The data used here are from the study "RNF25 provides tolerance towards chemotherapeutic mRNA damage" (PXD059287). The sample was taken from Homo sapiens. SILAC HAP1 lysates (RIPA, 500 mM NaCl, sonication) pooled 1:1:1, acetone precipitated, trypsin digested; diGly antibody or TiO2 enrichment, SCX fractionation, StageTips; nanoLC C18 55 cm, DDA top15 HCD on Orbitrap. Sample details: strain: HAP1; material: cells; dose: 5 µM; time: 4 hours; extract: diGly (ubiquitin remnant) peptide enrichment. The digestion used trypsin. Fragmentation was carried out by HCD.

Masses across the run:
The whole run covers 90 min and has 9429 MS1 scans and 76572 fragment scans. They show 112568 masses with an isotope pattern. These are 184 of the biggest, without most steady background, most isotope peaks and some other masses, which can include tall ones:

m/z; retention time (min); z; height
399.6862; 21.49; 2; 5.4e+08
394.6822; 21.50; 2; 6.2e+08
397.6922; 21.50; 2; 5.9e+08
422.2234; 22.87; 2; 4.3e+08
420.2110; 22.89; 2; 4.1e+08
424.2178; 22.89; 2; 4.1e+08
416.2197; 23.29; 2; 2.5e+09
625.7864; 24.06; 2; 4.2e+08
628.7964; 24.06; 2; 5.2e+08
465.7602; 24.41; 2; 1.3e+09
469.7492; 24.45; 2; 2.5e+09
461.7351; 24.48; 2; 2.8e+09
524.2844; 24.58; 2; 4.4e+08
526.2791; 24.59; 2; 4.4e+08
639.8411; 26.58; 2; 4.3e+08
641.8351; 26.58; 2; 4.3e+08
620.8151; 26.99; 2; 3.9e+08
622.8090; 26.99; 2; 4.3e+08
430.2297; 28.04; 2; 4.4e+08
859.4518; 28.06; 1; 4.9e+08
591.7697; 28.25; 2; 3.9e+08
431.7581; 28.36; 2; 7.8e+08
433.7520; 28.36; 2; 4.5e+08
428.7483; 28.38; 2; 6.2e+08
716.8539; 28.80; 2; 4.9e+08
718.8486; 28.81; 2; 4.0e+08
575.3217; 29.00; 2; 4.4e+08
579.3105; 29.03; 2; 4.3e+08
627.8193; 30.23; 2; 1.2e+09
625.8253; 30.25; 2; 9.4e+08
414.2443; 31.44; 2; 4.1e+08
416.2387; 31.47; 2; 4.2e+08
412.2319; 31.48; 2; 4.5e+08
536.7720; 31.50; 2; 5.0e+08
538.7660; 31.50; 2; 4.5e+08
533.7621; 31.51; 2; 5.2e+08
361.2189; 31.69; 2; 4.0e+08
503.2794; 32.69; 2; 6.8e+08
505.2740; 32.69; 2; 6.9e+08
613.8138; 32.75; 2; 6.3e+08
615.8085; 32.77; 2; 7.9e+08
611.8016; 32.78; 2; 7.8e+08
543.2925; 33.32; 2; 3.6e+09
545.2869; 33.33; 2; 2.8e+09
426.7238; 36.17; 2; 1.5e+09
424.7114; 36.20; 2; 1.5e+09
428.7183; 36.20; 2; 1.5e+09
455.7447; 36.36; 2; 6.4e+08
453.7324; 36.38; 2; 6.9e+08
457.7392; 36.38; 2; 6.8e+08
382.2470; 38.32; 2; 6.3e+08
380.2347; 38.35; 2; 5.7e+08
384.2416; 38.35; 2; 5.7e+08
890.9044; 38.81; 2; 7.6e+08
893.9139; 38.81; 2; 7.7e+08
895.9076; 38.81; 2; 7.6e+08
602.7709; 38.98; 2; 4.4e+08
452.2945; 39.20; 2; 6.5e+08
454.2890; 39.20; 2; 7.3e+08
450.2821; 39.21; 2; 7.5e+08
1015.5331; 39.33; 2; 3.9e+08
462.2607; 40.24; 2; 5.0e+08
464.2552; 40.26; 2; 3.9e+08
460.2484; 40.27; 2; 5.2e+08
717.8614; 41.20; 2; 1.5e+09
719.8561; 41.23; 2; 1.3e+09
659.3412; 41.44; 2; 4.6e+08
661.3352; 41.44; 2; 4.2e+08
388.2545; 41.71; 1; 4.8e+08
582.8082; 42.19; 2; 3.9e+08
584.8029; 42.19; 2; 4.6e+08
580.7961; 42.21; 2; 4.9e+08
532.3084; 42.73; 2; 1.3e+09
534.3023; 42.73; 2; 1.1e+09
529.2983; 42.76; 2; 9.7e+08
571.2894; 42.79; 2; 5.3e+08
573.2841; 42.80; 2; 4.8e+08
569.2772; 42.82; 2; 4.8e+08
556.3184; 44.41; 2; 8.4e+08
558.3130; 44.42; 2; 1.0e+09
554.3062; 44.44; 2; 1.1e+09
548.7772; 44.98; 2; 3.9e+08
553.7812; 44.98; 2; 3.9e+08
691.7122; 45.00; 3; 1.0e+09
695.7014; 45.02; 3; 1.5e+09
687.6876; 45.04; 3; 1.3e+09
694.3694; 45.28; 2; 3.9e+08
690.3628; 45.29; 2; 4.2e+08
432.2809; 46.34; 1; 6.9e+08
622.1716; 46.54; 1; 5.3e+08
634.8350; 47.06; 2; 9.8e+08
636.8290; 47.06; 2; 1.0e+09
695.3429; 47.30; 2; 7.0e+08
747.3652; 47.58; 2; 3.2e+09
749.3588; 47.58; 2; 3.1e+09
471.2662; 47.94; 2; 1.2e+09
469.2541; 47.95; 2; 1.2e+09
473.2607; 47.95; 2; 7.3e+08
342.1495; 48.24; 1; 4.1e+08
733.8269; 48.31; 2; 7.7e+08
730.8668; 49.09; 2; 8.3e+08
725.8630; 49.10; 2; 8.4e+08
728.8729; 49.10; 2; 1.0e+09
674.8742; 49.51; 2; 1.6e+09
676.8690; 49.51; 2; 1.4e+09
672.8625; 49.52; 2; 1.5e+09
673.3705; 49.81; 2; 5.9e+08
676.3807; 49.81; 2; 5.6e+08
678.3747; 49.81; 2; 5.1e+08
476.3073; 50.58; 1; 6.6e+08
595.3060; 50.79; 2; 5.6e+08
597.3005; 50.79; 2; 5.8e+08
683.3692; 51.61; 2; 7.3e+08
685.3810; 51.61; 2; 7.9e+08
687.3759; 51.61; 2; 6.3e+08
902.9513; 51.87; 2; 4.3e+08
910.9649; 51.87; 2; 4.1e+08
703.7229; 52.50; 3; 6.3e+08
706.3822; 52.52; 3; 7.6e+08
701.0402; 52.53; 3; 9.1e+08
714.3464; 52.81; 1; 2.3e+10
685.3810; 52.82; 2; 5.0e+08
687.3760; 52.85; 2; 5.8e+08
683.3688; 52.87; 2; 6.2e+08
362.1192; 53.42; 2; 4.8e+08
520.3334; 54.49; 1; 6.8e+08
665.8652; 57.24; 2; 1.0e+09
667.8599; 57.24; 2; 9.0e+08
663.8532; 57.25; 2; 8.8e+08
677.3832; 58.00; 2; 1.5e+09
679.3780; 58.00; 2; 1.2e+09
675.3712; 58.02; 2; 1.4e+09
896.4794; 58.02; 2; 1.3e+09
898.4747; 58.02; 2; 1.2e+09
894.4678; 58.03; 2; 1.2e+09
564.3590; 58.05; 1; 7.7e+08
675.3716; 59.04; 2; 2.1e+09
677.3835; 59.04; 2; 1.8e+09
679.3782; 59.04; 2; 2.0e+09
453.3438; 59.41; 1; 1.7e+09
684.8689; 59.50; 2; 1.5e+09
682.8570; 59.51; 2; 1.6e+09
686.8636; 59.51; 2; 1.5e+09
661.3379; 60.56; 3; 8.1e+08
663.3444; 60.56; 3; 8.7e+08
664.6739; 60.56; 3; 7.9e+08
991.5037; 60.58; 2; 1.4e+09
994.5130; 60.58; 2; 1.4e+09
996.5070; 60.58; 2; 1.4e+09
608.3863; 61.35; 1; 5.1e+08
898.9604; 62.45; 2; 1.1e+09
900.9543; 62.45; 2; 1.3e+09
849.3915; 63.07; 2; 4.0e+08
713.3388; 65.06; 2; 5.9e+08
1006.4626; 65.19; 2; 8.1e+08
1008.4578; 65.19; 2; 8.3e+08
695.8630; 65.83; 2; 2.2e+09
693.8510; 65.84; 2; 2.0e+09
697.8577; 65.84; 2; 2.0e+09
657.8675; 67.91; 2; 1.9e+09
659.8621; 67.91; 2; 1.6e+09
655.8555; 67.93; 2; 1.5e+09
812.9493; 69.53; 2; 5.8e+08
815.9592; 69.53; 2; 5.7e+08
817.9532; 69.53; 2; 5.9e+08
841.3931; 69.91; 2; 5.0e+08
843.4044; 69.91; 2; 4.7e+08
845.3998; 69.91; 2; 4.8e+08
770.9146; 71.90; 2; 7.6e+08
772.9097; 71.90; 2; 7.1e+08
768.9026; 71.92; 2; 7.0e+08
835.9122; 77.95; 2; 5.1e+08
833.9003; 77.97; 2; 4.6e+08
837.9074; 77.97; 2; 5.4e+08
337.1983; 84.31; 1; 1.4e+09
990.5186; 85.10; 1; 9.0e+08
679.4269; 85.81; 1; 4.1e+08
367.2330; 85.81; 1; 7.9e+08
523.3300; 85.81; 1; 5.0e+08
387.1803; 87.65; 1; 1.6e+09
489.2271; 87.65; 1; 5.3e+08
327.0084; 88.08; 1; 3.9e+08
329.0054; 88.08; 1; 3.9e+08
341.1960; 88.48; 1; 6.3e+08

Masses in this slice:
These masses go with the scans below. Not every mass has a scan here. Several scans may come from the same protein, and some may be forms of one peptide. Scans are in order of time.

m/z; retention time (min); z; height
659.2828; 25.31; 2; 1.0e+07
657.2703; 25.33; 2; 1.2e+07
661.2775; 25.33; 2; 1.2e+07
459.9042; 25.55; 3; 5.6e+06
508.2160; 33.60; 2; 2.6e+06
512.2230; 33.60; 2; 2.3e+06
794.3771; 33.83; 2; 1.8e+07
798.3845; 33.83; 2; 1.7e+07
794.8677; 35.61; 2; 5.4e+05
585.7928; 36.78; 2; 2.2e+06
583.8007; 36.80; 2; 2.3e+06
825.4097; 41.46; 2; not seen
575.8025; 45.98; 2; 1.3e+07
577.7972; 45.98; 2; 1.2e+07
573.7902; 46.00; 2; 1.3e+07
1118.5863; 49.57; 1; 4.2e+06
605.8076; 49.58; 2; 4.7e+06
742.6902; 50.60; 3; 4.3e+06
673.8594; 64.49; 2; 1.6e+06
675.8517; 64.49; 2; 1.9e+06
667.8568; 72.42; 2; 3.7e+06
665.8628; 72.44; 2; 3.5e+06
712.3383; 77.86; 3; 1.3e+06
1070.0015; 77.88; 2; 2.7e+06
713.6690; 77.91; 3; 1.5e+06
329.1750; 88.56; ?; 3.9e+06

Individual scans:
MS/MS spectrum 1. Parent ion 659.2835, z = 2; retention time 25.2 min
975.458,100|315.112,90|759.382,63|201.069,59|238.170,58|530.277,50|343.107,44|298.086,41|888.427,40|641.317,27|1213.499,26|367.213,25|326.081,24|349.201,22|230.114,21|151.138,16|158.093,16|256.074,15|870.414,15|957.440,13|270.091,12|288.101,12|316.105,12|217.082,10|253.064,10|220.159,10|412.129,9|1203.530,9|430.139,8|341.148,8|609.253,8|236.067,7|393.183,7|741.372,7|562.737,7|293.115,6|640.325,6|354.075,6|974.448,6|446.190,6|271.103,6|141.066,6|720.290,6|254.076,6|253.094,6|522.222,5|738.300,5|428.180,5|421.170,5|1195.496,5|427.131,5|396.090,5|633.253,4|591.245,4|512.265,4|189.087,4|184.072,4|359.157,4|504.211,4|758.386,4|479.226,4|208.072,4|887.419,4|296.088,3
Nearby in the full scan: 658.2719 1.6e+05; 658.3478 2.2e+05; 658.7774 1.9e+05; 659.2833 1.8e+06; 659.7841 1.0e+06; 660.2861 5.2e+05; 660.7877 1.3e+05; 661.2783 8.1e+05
Ranking: {"NC[+125.0477]SETQYESK[+4.0251]": "probable"}
Ions assigned:
y1	151.138
int(SE-CO)	189.087
int(SE)	217.082
y2-H2O	220.159
int(TQ)	230.114
y2	238.170
int(YE)	293.115
a2	315.112
b2-NH3	326.081
int(ETQ-H2O)	341.148
b2	343.107
y3-H2O	349.201
int(ETQ)	359.157
y3	367.213
b3-H2O	412.129
int(QYE)	421.170
b3	430.139
int(SETQ)	446.190
y8-H2O^2	479.226
y4-H2O	512.265
int(ETQY)	522.222
y4	530.277
y5-H2O	640.325
y6-H2O	741.372
y6	759.382
y7-H2O	870.414
y7	888.427
y8-H2O	957.440
y8	975.458

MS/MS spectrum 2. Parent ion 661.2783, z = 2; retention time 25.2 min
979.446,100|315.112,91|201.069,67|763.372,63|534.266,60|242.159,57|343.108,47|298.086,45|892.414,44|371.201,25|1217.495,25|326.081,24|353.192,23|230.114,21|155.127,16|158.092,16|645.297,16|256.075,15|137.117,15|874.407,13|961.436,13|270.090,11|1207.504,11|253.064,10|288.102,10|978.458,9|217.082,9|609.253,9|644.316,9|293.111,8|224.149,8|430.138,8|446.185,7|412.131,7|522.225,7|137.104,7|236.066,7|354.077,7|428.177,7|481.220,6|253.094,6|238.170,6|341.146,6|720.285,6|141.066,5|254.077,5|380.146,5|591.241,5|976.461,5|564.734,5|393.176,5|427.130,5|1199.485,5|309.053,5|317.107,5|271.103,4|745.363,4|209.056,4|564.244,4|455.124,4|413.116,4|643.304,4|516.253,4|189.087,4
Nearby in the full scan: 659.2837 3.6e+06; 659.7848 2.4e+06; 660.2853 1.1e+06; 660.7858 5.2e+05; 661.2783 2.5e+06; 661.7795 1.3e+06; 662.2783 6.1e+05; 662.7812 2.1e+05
Against scan 1, this peptide measures about 3.99 Da heavier. The peaks in common include scan 1's b2 and b3. Shifted by that mass: that scan's y1 to 155.127, y2 to 242.159, y3 to 371.201, y4 to 534.266, y6 to 763.372.
Ranking: {"NC[+125.0477]SETQYESK[+8.0142]": "probable"}
Ions assigned:
y1-H2O	137.117
y1	155.127
int(SE-CO)	189.087
int(SE)	217.082
y2-H2O	224.149
int(TQ)	230.114
y2	242.159
int(YE)	293.111
a2	315.112
b2-NH3	326.081
b2	343.108
y3-H2O	353.192
y3	371.201
int(YES)	380.146
int(TQY)	393.176
b3-H2O	412.131
b3-NH3	413.116
b3	430.138
int(SETQ)	446.185
y8-H2O^2	481.220
y4-H2O	516.253
y4	534.266
y5-H2O	644.316
y5-NH3	645.297
y6-H2O	745.363
y6	763.372
y7-H2O	874.407
y7	892.414
y8-H2O	961.436
y8	979.446
y9	1207.504

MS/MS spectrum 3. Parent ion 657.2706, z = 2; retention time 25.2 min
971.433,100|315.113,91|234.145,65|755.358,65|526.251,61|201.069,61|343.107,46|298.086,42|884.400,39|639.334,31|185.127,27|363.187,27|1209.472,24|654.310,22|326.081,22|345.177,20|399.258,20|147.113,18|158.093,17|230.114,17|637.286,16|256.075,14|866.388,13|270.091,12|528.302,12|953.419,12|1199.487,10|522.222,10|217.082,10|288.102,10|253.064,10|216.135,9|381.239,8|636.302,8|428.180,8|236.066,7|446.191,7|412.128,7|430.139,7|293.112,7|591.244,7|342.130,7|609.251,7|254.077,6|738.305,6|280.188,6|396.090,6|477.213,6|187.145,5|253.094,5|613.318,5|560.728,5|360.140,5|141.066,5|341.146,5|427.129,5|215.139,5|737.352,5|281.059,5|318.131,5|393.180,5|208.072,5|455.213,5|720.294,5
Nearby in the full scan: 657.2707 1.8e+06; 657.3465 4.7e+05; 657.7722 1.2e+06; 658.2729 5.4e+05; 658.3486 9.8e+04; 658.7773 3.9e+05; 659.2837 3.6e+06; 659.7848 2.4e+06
Relative to scan 1, the neutral mass is about 4.03 Da lighter. Shared peaks include that scan's b2 and b3. Shifted by that mass: that scan's y1 to 147.113, y2 to 234.145, y3 to 363.187, y4 to 526.251, y6 to 755.358.
Ranking: {"NC[+125.0477]SETQYESK": "probable"}
Ions assigned:
y1	147.113
y2-H2O	216.135
int(SE)	217.082
int(TQ)	230.114
y2	234.145
int(YE)	293.112
a2	315.113
int(SET)	318.131
b2-NH3	326.081
b2	343.107
y3-H2O	345.177
y3	363.187
int(TQY)	393.180
b3-H2O	412.128
b3	430.139
int(SETQ)	446.191
y8-H2O^2	477.213
int(ETQY)	522.222
y4	526.251
y9-H2O^2	591.244
y5-H2O	636.302
y5-NH3	637.286
y5	654.310
y6-H2O	737.352
y6	755.358
y7-H2O	866.388
y7	884.400
y8-H2O	953.419
y8	971.433
y9	1199.487

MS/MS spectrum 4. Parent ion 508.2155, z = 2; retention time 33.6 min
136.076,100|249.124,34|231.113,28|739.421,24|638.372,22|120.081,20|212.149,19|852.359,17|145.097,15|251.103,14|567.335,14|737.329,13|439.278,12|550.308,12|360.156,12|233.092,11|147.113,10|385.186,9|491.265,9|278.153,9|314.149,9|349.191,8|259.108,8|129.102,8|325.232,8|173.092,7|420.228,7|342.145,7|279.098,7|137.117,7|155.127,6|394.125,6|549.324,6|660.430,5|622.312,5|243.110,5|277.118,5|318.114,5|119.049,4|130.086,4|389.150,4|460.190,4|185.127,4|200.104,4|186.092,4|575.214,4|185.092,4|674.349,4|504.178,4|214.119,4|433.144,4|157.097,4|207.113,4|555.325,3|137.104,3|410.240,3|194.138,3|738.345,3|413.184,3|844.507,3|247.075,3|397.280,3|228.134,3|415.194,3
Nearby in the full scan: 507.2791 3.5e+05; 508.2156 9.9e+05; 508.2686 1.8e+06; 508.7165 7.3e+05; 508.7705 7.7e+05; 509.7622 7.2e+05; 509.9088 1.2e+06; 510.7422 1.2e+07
Ranking: {"YDDMAAAMK": "secure"}
Ions assigned:
y1-H2O	129.102
y1-NH3	130.086
imm Y	136.076
y1	147.113
int(AAA)	214.119
a2	251.103
y2	278.153
b2	279.098
int(DMA)	318.114
y3	349.191
int(DMAA)	389.150
b3	394.125
y4	420.228
y5	491.265
y6	622.312
y7	737.329
y8	852.359

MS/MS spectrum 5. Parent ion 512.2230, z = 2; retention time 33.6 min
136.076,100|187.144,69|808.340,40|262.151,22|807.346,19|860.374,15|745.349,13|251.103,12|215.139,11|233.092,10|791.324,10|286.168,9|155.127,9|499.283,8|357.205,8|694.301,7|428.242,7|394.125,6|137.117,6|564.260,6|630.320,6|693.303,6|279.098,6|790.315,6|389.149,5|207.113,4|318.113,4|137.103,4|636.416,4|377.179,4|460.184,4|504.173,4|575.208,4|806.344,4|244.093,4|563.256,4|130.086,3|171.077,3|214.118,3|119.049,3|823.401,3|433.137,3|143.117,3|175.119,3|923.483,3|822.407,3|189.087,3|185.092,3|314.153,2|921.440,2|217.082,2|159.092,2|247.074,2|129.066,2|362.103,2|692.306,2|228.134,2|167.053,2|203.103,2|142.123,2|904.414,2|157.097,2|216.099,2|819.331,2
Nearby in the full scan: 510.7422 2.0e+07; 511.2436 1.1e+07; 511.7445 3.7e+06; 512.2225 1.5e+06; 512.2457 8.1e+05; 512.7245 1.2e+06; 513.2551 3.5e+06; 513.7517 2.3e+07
Relative to scan 4, the neutral mass is about 8.01 Da heavier. Shared peaks include scan 4's b2 and b3. Shifted by that mass: that scan's y1 to 155.127, y2 to 286.168, y3 to 357.205, y4 to 428.242, y5 to 499.283.
Ranking: {"YDDMAAAMK[+8.0142]": "secure"}
Ions assigned:
imm Y	136.076
y1-H2O	137.117
y1	155.127
int(AAA)	214.118
a2	251.103
b2	279.098
y2	286.168
int(DMA)	318.113
y3	357.205
int(DDM)	362.103
int(DMAA)	389.149
b3	394.125
y4	428.242
int(DDMA)	433.137
y5	499.283
y6	630.320
y7	745.349
y8	860.374

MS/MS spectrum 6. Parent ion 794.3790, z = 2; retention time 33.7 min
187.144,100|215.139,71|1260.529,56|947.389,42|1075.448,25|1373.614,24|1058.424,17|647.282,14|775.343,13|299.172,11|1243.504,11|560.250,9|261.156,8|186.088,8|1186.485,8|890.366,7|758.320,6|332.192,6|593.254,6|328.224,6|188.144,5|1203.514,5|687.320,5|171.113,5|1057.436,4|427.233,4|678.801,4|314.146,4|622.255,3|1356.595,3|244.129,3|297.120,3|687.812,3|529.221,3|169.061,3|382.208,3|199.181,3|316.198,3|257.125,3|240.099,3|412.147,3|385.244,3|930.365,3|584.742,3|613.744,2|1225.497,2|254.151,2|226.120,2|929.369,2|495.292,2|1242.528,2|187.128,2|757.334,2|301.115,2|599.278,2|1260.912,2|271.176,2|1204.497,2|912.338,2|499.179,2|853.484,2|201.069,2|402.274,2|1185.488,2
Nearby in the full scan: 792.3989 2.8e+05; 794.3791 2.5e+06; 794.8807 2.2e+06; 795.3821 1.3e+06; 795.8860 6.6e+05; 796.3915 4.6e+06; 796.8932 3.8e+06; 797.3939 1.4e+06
Ranking: {"TIIGQQGDQSC[+125.0477]ANK": "probable"}
Ions assigned:
int(IG)	171.113
int(GQ)	186.088
a2	187.144
b2	215.139
y2-NH3	244.129
int(QQ)	257.125
y2	261.156
int(IGQ)	299.172
int(QGD)	301.115
int(GQQ)	314.146
b3	328.224
y3	332.192
b4	385.244
int(IGQQ)	427.233
b5-H2O	495.292
y9-H2O^2	529.221
y4	560.250
y10-H2O^2	593.254
y11-NH3^2	622.255
y5	647.282
y12-NH3^2	678.801
y6-H2O	757.334
y6-NH3	758.320
y6	775.343
y7	890.366
y8-NH3	930.365
y8	947.389
y9-H2O	1057.436
y9-NH3	1058.424
y9	1075.448
y10-H2O	1185.488
y10-NH3	1186.485
y10	1203.514
y11-H2O	1242.528
y11-NH3	1243.504
y11	1260.529
y12-NH3	1356.595
y12	1373.614

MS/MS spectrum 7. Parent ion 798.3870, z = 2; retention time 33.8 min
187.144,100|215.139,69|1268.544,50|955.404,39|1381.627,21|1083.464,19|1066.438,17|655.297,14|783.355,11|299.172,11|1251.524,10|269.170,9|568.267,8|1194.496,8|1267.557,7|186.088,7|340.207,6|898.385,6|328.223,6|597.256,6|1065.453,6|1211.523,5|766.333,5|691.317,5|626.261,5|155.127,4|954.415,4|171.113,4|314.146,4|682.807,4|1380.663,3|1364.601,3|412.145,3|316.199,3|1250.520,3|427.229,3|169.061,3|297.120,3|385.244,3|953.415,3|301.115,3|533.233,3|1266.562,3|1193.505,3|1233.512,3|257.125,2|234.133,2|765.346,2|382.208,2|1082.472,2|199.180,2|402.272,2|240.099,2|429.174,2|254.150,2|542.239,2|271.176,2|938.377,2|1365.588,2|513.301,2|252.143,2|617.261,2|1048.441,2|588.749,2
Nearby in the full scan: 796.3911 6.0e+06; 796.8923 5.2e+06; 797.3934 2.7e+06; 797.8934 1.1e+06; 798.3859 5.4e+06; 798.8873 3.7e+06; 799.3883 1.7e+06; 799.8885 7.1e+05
Relative to scan 6, this peptide measures about 8.02 Da heavier. The peaks in common include that scan's b2, b3 and b4. Shifted by that mass: scan 6's y2 to 269.170, y3 to 340.207, y4 to 568.267, y5 to 655.297, y6 to 783.355.
Ranking: {"TIIGQQGDQSC[+125.0477]ANK[+8.0142]": "probable"}
Ions assigned:
y1	155.127
int(IG)	171.113
int(GQ)	186.088
a2	187.144
b2	215.139
y2-NH3	252.143
int(QQ)	257.125
y2	269.170
int(IGQ)	299.172
int(QGD)	301.115
int(GQQ)	314.146
b3	328.223
y3	340.207
b4	385.244
int(IGQQ)	427.229
int(QQGD)	429.174
b5	513.301
y9-H2O^2	533.233
y9^2	542.239
y4	568.267
y10-H2O^2	597.256
y11-NH3^2	626.261
y5	655.297
y12-NH3^2	682.807
y12^2	691.317
y6-H2O	765.346
y6-NH3	766.333
y6	783.355
y7	898.385
y8-NH3	938.377
y8	955.404
y9-H2O	1065.453
y9-NH3	1066.438
y9	1083.464
y10-H2O	1193.505
y10-NH3	1194.496
y10	1211.523
y11-NH3	1251.524
y11	1268.544
y12-NH3	1364.601
y12	1381.627

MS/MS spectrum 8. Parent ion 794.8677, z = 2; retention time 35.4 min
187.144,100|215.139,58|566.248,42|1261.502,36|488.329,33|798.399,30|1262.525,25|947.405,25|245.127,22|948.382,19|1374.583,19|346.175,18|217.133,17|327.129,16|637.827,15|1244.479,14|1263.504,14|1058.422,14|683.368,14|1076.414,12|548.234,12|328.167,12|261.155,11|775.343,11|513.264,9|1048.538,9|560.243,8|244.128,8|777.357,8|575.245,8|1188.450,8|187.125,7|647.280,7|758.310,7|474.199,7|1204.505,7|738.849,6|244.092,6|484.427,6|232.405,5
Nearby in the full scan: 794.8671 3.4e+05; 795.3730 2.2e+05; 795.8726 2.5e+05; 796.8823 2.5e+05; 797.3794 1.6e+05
Ranking: {"TIIGQQ[+0.9840]GDQSC[+125.0477]ANK": "uncertain", "TIIGQQGDQ[+0.9840]SC[+125.0477]ANK": "outside chance"}
The site of the modification is ambiguous.
Ions assigned, taking the likeliest candidate:
a2	187.144
b2	215.139
int(DQ)	244.092
y2-NH3	244.128
y2	261.155
y8^2	474.199
y4	560.243
y5	647.280
y6-NH3	758.310
y6	775.343
y8	947.405
y9-H2O	1058.422
y9	1076.414
y10	1204.505
y11-NH3	1244.479
y11	1261.502
y12	1374.583

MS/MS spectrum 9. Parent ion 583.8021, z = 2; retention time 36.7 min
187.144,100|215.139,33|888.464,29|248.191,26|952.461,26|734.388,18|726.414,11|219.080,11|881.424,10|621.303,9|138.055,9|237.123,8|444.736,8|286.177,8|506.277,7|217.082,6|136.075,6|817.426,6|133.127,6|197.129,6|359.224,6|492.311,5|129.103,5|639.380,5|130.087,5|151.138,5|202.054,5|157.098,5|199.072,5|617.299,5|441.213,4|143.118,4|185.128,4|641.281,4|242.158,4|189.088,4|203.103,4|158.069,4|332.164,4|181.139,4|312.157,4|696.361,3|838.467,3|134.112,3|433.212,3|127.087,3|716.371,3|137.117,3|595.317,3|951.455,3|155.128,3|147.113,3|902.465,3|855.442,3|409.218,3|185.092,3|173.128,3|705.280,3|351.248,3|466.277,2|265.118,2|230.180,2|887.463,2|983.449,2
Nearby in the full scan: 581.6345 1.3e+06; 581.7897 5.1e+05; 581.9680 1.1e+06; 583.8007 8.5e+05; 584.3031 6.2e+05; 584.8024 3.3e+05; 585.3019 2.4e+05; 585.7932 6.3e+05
Ranking: {"TLAM[+15.9949]LDEEPK[+4.0251]": "secure"}
Ions assigned:
y1-H2O	133.127
y1-NH3	134.112
y1	151.138
int(LA)	185.128
a2	187.144
b2-H2O	197.129
b2	215.139
int(AM[+15.9949])	219.080
y2-H2O	230.180
y2	248.191
b3	286.177
int(LAM[+15.9949])	332.164
y3-H2O	359.224
y7-CH4SO^2	409.218
b4	433.212
y7^2	441.213
y4	506.277
y5	621.303
y6-H2O	716.371
y6	734.388
y7-CH4SO	817.426
y7	881.424
y8-CH4SO	888.464
y8	952.461

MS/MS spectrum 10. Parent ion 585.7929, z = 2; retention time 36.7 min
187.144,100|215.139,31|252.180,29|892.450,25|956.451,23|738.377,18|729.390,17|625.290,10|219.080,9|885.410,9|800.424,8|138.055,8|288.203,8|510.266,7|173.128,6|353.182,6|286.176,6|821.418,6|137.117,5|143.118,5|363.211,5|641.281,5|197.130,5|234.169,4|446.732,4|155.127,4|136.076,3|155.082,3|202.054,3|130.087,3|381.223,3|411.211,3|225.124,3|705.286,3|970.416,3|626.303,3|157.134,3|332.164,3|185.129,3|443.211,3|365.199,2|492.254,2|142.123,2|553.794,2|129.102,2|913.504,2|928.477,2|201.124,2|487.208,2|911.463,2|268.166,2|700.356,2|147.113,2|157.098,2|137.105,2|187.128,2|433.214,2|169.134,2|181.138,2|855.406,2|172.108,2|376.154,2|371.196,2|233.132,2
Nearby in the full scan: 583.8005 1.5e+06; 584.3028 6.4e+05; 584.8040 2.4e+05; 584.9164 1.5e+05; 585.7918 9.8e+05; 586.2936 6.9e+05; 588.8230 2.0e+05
Compared with scan 9, the neutral mass is about 3.98 Da heavier. Shared peaks include that scan's b2, b3 and b4. Moved by the same mass: scan 9's y2 to 252.180, y4 to 510.266, y5 to 625.290, y6 to 738.377, y7 to 885.410.
Ranking: {"TLAM[+15.9949]LDEEPK[+8.0142]": "secure"}
Ions assigned:
y1-H2O	137.117
y1	155.127
int(LA-CO)	157.134
int(LA)	185.129
a2	187.144
b2-H2O	197.130
b2	215.139
int(AM[+15.9949])	219.080
y2-H2O	234.169
y2	252.180
b3-H2O	268.166
b3	286.176
int(LAM[+15.9949])	332.164
y3-H2O	363.211
int(M[+15.9949]LD)	376.154
y3	381.223
y7-CH4SO^2	411.211
b4	433.214
y7^2	443.211
int(LDEE)	487.208
y4-H2O	492.254
y4	510.266
p-CH4SO^2	553.794
y5	625.290
y6	738.377
y7-CH4SO	821.418
b8-CH4SO	855.406
y7	885.410
y8-CH4SO	892.450
y8	956.451

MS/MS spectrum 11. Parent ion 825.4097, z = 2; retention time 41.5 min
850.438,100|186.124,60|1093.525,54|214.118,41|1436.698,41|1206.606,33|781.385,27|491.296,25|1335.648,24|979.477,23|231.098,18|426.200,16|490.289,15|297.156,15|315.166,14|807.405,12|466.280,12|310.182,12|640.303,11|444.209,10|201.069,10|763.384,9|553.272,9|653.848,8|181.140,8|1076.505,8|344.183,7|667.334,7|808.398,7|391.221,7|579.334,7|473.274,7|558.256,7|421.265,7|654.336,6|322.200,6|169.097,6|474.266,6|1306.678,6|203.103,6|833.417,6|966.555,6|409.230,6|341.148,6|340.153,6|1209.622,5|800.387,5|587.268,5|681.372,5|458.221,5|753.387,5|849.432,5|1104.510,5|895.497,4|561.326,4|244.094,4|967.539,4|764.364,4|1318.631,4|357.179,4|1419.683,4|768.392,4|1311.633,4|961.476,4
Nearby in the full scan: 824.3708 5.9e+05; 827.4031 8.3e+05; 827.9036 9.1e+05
Ranking: {"NVTELNEPLSNEER[+6.0201]": "secure"}
Ions assigned:
y1	181.140
a2	186.124
int(TE-CO)	203.103
b2	214.118
int(TE)	231.098
int(NE)	244.094
b3-H2O	297.156
y2	310.182
b3	315.166
int(NEP)	341.148
int(TEL)	344.183
int(ELN)	357.179
b4-H2O	426.200
b4	444.209
y4	553.272
y5	640.303
y6	753.387
y13^2	768.392
b7	800.387
y7-NH3	833.417
y7	850.438
y8-H2O	961.476
y8	979.477
y9-NH3	1076.505
y9	1093.525
y10	1206.606
y11-NH3	1318.631
y11	1335.648
y12-NH3	1419.683
y12	1436.698

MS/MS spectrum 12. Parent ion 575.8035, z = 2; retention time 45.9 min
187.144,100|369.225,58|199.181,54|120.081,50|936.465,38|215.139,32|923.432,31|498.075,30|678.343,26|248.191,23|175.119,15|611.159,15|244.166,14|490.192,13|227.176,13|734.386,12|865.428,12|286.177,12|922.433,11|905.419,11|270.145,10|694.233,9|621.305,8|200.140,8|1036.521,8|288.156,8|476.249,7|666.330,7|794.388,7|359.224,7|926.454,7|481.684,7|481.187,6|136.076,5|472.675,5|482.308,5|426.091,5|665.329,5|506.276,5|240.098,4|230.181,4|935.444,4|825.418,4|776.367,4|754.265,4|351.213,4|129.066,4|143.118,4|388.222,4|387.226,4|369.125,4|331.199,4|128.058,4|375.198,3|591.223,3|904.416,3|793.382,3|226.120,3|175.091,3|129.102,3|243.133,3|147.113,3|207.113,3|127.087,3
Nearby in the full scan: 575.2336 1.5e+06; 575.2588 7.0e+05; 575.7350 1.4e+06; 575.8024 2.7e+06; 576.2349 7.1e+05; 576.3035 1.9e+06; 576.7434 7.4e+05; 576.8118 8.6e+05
Relative to scan 9, this peptide measures about 16.00 Da lighter. Shared peaks include that scan's b2, b3, y2, y4, y5 and y6. Shifted by that mass: that scan's y7 to 865.428, y8 to 936.465.
Ranking: {"TLAMLDEEPK[+4.0251]": "secure"}
Ions assigned:
a2	187.144
b2	215.139
y2-H2O	230.181
y2	248.191
b3	286.177
y3-H2O	359.224
y4	506.276
y5	621.305
y6	734.386
y7	865.428
y8	936.465

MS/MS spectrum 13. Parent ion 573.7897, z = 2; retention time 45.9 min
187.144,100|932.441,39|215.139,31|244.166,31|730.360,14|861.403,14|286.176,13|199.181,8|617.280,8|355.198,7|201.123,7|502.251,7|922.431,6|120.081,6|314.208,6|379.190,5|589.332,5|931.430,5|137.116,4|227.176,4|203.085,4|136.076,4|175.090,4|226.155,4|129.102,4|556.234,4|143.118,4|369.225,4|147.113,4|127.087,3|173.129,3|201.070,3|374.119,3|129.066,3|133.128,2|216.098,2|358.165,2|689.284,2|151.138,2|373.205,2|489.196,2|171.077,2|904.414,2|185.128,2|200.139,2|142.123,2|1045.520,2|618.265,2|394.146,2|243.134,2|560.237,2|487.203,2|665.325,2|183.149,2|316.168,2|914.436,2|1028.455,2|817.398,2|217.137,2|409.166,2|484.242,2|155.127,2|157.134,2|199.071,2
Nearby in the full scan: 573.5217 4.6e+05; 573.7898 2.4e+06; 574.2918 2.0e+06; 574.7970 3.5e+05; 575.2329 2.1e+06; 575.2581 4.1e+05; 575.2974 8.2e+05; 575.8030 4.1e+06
Compared with scan 12, this peptide measures about 4.03 Da lighter. Shared peaks include that scan's b2 and b3. Shifted by that mass: that scan's y2 to 244.166, y4 to 502.251, y5 to 617.280, y6 to 730.360, y7 to 861.403.
Ranking: {"TLAMLDEEPK": "secure"}
Ions assigned:
y1-H2O	129.102
y1	147.113
int(LA-CO)	157.134
int(AM-CO)	175.090
int(LA)	185.128
a2	187.144
int(AM)	203.085
b2	215.139
y2-H2O	226.155
y2	244.166
b3	286.176
int(LAM)	316.168
y3-H2O	355.198
y3	373.205
int(DEE)	374.119
y4-H2O	484.242
int(LDEE)	487.203
y4	502.251
y5	617.280
y6	730.360
y7	861.403
y8-H2O	914.436
y8	932.441
y9	1045.520

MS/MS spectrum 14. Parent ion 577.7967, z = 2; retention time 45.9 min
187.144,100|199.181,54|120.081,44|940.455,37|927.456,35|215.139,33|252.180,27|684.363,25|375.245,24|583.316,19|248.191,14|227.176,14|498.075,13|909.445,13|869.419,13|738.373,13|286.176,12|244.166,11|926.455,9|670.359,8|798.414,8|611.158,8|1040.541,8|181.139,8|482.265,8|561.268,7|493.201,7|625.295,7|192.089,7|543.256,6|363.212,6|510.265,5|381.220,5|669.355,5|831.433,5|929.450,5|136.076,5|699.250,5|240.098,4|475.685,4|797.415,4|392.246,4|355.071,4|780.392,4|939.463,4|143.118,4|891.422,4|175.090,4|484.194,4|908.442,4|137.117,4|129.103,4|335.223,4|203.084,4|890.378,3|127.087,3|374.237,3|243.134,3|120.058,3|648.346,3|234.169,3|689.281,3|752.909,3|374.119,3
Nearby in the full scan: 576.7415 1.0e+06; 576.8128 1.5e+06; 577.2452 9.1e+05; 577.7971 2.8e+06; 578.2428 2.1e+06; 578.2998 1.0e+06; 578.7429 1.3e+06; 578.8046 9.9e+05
Against scan 13, this peptide measures about 8.01 Da heavier. Recurring here: that scan's b2 and b3. Shifted by that mass: that scan's y2 to 252.180, y3 to 381.220, y4 to 510.265, y5 to 625.295, y6 to 738.373.
Ranking: {"TLAMLDEEPK[+8.0142]": "secure"}
Ions assigned:
y1-H2O	137.117
a2	187.144
b2	215.139
y2-H2O	234.169
y2	252.180
b3	286.176
y3-H2O	363.212
int(DEE)	374.119
y3	381.220
y4	510.265
y5	625.295
y6	738.373
y7	869.419
y8	940.455

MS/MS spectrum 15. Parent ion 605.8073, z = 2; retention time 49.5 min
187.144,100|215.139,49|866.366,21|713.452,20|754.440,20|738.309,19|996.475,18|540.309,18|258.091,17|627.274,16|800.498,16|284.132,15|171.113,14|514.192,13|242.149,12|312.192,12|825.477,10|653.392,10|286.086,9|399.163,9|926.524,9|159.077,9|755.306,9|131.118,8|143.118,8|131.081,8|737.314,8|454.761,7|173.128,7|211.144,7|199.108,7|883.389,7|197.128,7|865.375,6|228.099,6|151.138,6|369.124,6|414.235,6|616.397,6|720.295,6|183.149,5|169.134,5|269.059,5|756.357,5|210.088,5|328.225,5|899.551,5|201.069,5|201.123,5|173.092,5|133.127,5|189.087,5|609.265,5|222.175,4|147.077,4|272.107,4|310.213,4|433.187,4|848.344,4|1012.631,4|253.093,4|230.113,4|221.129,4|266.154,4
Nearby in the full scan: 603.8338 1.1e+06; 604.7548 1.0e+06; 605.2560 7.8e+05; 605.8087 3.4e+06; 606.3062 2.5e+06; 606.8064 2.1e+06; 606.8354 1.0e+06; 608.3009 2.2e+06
Ranking: {"TLLQQLDDHQ": "secure"}
Ions assigned:
y1	147.077
a2	187.144
b2-H2O	197.128
b2	215.139
int(LQ)	242.149
int(DH)	253.093
y2	284.132
b3-H2O	310.213
b3	328.225
y3	399.163
y4	514.192
y5-H2O	609.265
y5	627.274
y6-H2O	737.314
y6-NH3	738.309
y7-H2O	865.375
y7-NH3	866.366
y7	883.389
y8	996.475

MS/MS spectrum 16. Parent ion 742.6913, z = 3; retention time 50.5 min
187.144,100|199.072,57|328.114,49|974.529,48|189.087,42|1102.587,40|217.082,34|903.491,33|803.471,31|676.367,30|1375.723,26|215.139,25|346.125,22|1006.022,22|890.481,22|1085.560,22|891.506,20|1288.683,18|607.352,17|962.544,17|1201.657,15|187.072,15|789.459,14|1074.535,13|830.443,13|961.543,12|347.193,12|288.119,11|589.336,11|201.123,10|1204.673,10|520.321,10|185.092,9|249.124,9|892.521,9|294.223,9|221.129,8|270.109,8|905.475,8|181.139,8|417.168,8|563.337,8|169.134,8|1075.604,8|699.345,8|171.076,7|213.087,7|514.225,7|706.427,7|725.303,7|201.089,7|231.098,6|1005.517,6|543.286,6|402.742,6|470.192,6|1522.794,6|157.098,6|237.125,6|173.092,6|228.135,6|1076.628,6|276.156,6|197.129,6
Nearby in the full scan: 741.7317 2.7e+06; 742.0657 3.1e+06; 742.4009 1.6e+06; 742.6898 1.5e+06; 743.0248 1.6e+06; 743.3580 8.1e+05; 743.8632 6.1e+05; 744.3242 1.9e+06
Ranking: {"DTEAGETFSSVQANLSK[+114.0429]AEK": "secure"}
Ions assigned:
int(EA-CO)	173.092
int(GE)	187.072
a2	189.087
b2-H2O	199.072
int(EA)	201.089
int(LS)	201.123
int(TE-H2O)	213.087
b2	217.082
int(TF-CO)	221.129
int(VQ)	228.135
int(TE)	231.098
int(TF)	249.124
int(GET-H2O)	270.109
y2	276.156
int(GET)	288.119
b3-H2O	328.114
b3	346.125
y3	347.193
b4	417.168
y9-NH3^2	543.286
y4	589.336
y5	676.367
y6	789.459
y7	903.491
y8	974.529
y9-NH3	1085.560
y9	1102.587
y10	1201.657
y11	1288.683
y12	1375.723
y13	1522.794

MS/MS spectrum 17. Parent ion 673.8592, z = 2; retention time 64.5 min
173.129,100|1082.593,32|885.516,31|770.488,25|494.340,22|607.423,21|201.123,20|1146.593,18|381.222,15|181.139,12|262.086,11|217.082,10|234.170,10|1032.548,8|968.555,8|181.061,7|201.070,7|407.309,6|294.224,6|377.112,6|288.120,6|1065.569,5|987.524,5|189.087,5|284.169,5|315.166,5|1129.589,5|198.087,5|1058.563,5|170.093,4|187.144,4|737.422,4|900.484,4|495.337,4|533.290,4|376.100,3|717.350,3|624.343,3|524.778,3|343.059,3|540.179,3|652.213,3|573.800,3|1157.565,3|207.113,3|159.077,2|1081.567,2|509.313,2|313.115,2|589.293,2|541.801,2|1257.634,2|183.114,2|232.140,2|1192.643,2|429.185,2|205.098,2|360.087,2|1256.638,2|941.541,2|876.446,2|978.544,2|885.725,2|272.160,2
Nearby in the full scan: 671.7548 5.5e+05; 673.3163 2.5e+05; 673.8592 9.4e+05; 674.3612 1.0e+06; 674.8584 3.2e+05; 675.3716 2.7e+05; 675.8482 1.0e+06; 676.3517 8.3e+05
Ranking: {"TVNM[+15.9949]DYLSLLR[+6.0201]": "secure"}
Ions assigned:
a2	173.129
y1	181.139
b2-H2O	183.114
b2	201.123
int(NM[+15.9949])	262.086
y2	294.224
b3	315.166
int(NM[+15.9949]D)	377.112
y3	407.309
y4	494.340
int(NM[+15.9949]DY)	540.179
y9-CH4SO^2	541.801
y9^2	573.800
y5	607.423
y6	770.488
y7	885.516
y8-CH4SO	968.555
y8	1032.548
y9-CH4SO	1082.593
y9	1146.593

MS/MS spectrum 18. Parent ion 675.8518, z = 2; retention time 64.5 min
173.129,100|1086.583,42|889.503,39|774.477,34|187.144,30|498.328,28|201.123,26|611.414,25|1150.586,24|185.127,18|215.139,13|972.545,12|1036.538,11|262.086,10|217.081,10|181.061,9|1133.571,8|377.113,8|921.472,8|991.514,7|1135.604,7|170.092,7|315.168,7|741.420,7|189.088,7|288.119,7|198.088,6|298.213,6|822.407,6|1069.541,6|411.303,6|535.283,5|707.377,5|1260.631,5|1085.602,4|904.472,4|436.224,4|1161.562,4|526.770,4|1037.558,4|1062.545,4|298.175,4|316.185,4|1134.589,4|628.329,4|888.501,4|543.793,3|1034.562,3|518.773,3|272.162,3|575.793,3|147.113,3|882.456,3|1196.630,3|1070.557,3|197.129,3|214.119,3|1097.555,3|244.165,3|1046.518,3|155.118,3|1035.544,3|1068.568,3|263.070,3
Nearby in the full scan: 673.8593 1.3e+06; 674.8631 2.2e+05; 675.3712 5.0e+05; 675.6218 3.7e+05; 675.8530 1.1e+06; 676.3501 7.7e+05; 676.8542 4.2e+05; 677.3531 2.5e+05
Relative to scan 17, this peptide measures about 3.99 Da heavier. Recurring here: that scan's b2 and b3. Shifted by that mass: scan 17's y1 to 185.127, y2 to 298.213, y4 to 498.328, y5 to 611.414, y6 to 774.477.
Ranking: {"TVNM[+15.9949]DYLSLLR[+10.0083]": "secure"}
Ions assigned:
a2	173.129
y1	185.127
b2	201.123
int(VN)	214.119
int(NM[+15.9949])	262.086
int(M[+15.9949]D)	263.070
y2	298.213
b3	315.168
int(NM[+15.9949]D)	377.113
y4	498.328
y8^2	518.773
y9-CH4SO^2	543.793
y9^2	575.793
y5	611.414
y6	774.477
y7	889.503
y8-CH4SO	972.545
y8	1036.538
y9-CH4SO	1086.583
y9	1150.586

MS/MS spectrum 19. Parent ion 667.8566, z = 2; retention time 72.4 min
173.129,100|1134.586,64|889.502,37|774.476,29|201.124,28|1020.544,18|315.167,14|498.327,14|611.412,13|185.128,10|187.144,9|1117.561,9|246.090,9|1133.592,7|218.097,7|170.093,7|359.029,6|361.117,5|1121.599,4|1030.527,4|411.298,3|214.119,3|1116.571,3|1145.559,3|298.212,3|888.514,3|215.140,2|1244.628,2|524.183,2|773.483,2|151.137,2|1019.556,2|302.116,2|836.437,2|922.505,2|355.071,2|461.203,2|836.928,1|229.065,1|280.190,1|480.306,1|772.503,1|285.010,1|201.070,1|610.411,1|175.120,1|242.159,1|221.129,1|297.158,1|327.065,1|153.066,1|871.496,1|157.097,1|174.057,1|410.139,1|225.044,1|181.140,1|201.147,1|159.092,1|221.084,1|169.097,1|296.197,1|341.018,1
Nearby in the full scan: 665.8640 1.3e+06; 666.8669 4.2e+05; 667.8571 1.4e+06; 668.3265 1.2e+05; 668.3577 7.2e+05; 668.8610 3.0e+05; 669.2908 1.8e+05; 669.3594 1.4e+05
Compared with scan 18, the neutral mass is about 15.99 Da lighter. The peaks in common include scan 18's b2, b3, y1, y2, y4, y5, y6 and y7. Shifted by that mass: that scan's y8 to 1020.544, y9 to 1134.586.
Ranking: {"TVNMDYLSLLR[+10.0083]": "secure"}
Ions assigned:
a2	173.129
y1	185.128
b2	201.124
int(VN)	214.119
int(NM-CO)	218.097
int(NM)	246.090
b3-H2O	297.158
y2	298.212
b3	315.167
int(NMD)	361.117
int(MDY)	410.139
y3	411.298
y4	498.327
int(NMDY)	524.183
y5	611.412
y6	774.476
y7-H2O	871.496
y7	889.502
y8	1020.544
y9-H2O	1116.571
y9-NH3	1117.561
y9	1134.586

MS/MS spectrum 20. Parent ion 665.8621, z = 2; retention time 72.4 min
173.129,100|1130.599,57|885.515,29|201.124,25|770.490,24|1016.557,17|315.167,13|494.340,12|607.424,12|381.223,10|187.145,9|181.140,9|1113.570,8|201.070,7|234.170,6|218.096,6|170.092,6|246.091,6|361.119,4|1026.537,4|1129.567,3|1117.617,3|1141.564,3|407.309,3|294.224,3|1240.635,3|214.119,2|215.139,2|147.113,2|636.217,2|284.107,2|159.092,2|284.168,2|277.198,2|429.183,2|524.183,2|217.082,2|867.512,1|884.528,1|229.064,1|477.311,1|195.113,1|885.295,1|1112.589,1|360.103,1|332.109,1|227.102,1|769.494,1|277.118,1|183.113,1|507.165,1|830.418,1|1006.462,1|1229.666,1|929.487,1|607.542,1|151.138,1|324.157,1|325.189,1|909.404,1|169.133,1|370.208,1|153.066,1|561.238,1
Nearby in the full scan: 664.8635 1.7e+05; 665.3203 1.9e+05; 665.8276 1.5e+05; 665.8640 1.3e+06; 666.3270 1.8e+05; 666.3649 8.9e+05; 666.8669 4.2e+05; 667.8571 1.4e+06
Relative to scan 17, the neutral mass is about 15.99 Da lighter. The peaks in common include scan 17's b3, y1, y2, y3, y4, y5, y6 and y7. Shifted by that mass: that scan's y8 to 1016.557, y9 to 1130.599.
Ranking: {"TVNMDYLSLLR[+6.0201]": "secure"}
Ions assigned:
a2	173.129
y1	181.140
b2-H2O	183.113
b2	201.124
int(VN)	214.119
int(NM-CO)	218.096
int(NM)	246.091
y2-NH3	277.198
y2	294.224
b3	315.167
int(NMD)	361.119
y3	407.309
b4-NH3	429.183
y4-NH3	477.311
y4	494.340
int(NMDY)	524.183
b5	561.238
y5	607.424
y6	770.490
y7-H2O	867.512
y7	885.515
y8	1016.557
y9-H2O	1112.589
y9-NH3	1113.570
y9	1130.599
y10	1229.666

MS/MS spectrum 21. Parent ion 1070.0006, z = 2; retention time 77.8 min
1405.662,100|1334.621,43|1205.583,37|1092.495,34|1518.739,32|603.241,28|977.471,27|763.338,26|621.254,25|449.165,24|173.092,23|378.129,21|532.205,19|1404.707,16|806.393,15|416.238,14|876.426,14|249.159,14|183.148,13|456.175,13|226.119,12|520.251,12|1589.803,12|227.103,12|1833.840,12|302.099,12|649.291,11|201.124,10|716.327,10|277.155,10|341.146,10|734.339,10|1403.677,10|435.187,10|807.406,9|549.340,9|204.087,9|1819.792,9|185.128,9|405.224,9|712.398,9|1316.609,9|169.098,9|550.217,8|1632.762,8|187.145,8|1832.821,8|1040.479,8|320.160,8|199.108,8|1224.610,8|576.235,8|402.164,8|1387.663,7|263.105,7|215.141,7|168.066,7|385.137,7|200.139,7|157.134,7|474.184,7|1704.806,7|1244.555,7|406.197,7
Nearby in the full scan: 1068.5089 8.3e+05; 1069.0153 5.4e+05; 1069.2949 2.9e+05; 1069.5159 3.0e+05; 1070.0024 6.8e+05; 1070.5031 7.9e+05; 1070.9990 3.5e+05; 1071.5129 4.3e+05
Ranking: {"TAFDDAIAELDTLNEDSYK[+8.0142]": "secure"}
Ions assigned:
int(AI-CO)	157.134
b2	173.092
int(AI)	185.128
int(TL-CO)	187.145
int(TL)	215.141
int(FD)	263.105
int(DDA)	302.099
b3	320.160
int(FDD)	378.129
y3	405.224
b4	435.187
int(AFDD)	449.165
y4	520.251
b5-H2O	532.205
b5	550.217
b6-H2O	603.241
b6	621.254
y5	649.291
b7-H2O	716.327
b7	734.339
y6	763.338
y7	876.426
y8	977.471
y9	1092.495
y10	1205.583
y11-H2O	1316.609
y11	1334.621
y12-H2O	1387.663
y12	1405.662
y13	1518.739
y15	1704.806

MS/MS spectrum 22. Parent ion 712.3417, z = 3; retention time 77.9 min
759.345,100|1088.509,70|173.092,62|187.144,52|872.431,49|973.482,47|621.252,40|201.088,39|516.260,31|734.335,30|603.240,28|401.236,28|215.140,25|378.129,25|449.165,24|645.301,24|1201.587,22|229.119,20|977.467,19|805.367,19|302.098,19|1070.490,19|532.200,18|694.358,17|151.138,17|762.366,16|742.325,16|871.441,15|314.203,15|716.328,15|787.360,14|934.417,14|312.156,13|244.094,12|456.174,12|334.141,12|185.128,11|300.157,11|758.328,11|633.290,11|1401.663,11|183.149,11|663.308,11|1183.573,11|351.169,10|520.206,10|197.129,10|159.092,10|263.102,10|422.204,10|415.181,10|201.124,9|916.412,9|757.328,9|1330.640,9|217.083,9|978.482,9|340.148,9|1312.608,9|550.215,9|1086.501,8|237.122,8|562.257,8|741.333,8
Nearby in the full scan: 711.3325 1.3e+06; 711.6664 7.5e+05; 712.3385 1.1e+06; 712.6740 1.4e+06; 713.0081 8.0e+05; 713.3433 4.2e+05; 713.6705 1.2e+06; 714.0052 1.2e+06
Against scan 21, this peptide measures about 3.98 Da lighter. Recurring here: scan 21's b2, b5, b6 and b7. Shifted by that mass: that scan's y3 to 401.236, y4 to 516.260, y5 to 645.301, y6 to 759.345, y7 to 872.431.
Ranking: {"TAFDDAIAELDTLNEDSYK[+4.0251]": "secure"}
Ions assigned:
y1	151.138
b2	173.092
int(AI)	185.128
int(TL-CO)	187.144
int(TL-H2O)	197.129
int(AE)	201.088
y3^2	201.124
int(TL)	215.140
int(DT)	217.083
int(LD)	229.119
int(NE)	244.094
int(FD)	263.102
int(DAI)	300.157
int(DDA)	302.098
y2	314.203
int(AFD)	334.141
int(FDD)	378.129
y3	401.236
int(DDAI)	415.181
int(AFDD)	449.165
y4	516.260
b5-H2O	532.200
b5	550.215
b6-H2O	603.240
b6	621.252
y5	645.301
b7-H2O	716.328
b7	734.335
y6-H2O	741.333
y6-NH3	742.325
y6	759.345
b8-H2O	787.360
b8	805.367
y7	872.431
b9-H2O	916.412
b9	934.417
y8	973.482
y9-H2O	1070.490
y9	1088.509
y10-H2O	1183.573
y10	1201.587
y11-H2O	1312.608
y11	1330.640
y12	1401.663

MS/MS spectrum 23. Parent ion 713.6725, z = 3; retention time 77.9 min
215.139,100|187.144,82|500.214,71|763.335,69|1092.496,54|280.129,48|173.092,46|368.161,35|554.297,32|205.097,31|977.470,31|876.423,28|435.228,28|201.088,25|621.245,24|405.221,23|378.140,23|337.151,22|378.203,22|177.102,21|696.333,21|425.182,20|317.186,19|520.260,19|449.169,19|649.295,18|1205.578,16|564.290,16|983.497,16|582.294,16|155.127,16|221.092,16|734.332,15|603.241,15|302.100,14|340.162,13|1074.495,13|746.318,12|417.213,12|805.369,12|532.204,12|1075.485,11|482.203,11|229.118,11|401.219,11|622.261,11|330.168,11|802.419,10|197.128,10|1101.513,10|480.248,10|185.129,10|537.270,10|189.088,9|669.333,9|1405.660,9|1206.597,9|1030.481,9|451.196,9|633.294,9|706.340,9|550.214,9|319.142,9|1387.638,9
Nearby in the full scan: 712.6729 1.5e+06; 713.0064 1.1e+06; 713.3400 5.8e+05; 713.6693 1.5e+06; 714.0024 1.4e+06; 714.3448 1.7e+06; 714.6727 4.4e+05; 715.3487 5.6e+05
The same neutral mass as scan 21, at another charge and at about the same time. Shared peaks include that scan's y4, y5, y6, y7, y8, y9, y10 and y12.
Ranking: {"TAFDDAIAELDTLNEDSYK[+8.0142]": "secure"}
Ions assigned:
y1	155.127
b2	173.092
int(DDA)	302.100
int(LDT)	330.168
y3	405.221
int(AFDD)	449.169
y4	520.260
b5-H2O	532.204
b5	550.214
b6-H2O	603.241
b6	621.245
y5	649.295
a7	706.340
b7	734.332
y6-NH3	746.318
y6	763.335
b8	805.369
y7	876.423
y8	977.470
y9-H2O	1074.495
y9-NH3	1075.485
y9	1092.496
y10	1205.578
y12-H2O	1387.638
y12	1405.660

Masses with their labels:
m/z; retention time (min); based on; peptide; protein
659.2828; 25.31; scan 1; NC[+125.0477]SETQYESK[+4.0251]; YWHAG
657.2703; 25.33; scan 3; NC[+125.0477]SETQYESK; YWHAG
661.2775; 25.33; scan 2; NC[+125.0477]SETQYESK[+8.0142]; YWHAG
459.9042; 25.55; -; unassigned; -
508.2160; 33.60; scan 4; YDDMAAAMK; YWHAG (or a close relative)
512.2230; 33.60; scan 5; YDDMAAAMK[+8.0142]; YWHAG (or a close relative)
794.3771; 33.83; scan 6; TIIGQQGDQSC[+125.0477]ANK; RFC1
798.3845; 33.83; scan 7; TIIGQQGDQSC[+125.0477]ANK[+8.0142]; RFC1
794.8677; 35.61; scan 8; TIIGQQ[+0.9840]GDQSC[+125.0477]ANK (only a guess); RFC1, if the peptide is right
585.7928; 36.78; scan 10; TLAM[+15.9949]LDEEPK[+8.0142]; RFC1
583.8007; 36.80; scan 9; TLAM[+15.9949]LDEEPK[+4.0251]; RFC1
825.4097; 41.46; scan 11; NVTELNEPLSNEER[+6.0201]; YWHAG
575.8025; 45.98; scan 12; TLAMLDEEPK[+4.0251]; RFC1
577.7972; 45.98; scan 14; TLAMLDEEPK[+8.0142]; RFC1
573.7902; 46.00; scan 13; TLAMLDEEPK; RFC1
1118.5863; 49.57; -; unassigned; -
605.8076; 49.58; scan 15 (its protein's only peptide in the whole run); TLLQQLDDHQ; PRPF40B (rests on one peptide)
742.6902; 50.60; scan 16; DTEAGETFSSVQANLSK[+114.0429]AEK; RFC1
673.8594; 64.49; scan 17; TVNM[+15.9949]DYLSLLR[+6.0201]; RFC1
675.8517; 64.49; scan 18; TVNM[+15.9949]DYLSLLR[+10.0083]; RFC1
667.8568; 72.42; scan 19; TVNMDYLSLLR[+10.0083]; RFC1
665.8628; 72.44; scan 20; TVNMDYLSLLR[+6.0201]; RFC1
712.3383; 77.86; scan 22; TAFDDAIAELDTLNEDSYK[+4.0251]; YWHAG
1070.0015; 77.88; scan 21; TAFDDAIAELDTLNEDSYK[+8.0142]; YWHAG
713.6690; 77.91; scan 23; TAFDDAIAELDTLNEDSYK[+8.0142]; YWHAG
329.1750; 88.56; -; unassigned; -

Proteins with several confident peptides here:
- Scans 1, 2, 3, 4, 5, 11, 21, 22 and 23: 4 peptides of 14-3-3 protein gamma (YWHAG, P61981). These scans cover residues 20-42, 111-120 and 199-217 of its 247 residues. 1 of the peptides could also come from a close relative.
- Scans 6, 7, 9, 10, 12, 13, 14, 16, 17, 18, 19 and 20: 4 peptides of Replication factor C subunit 1 (RFC1, P35251). These scans cover residues 228-237, 244-263, 597-610 and 993-1003 of its 1148 residues. Scan 8 may belong here too.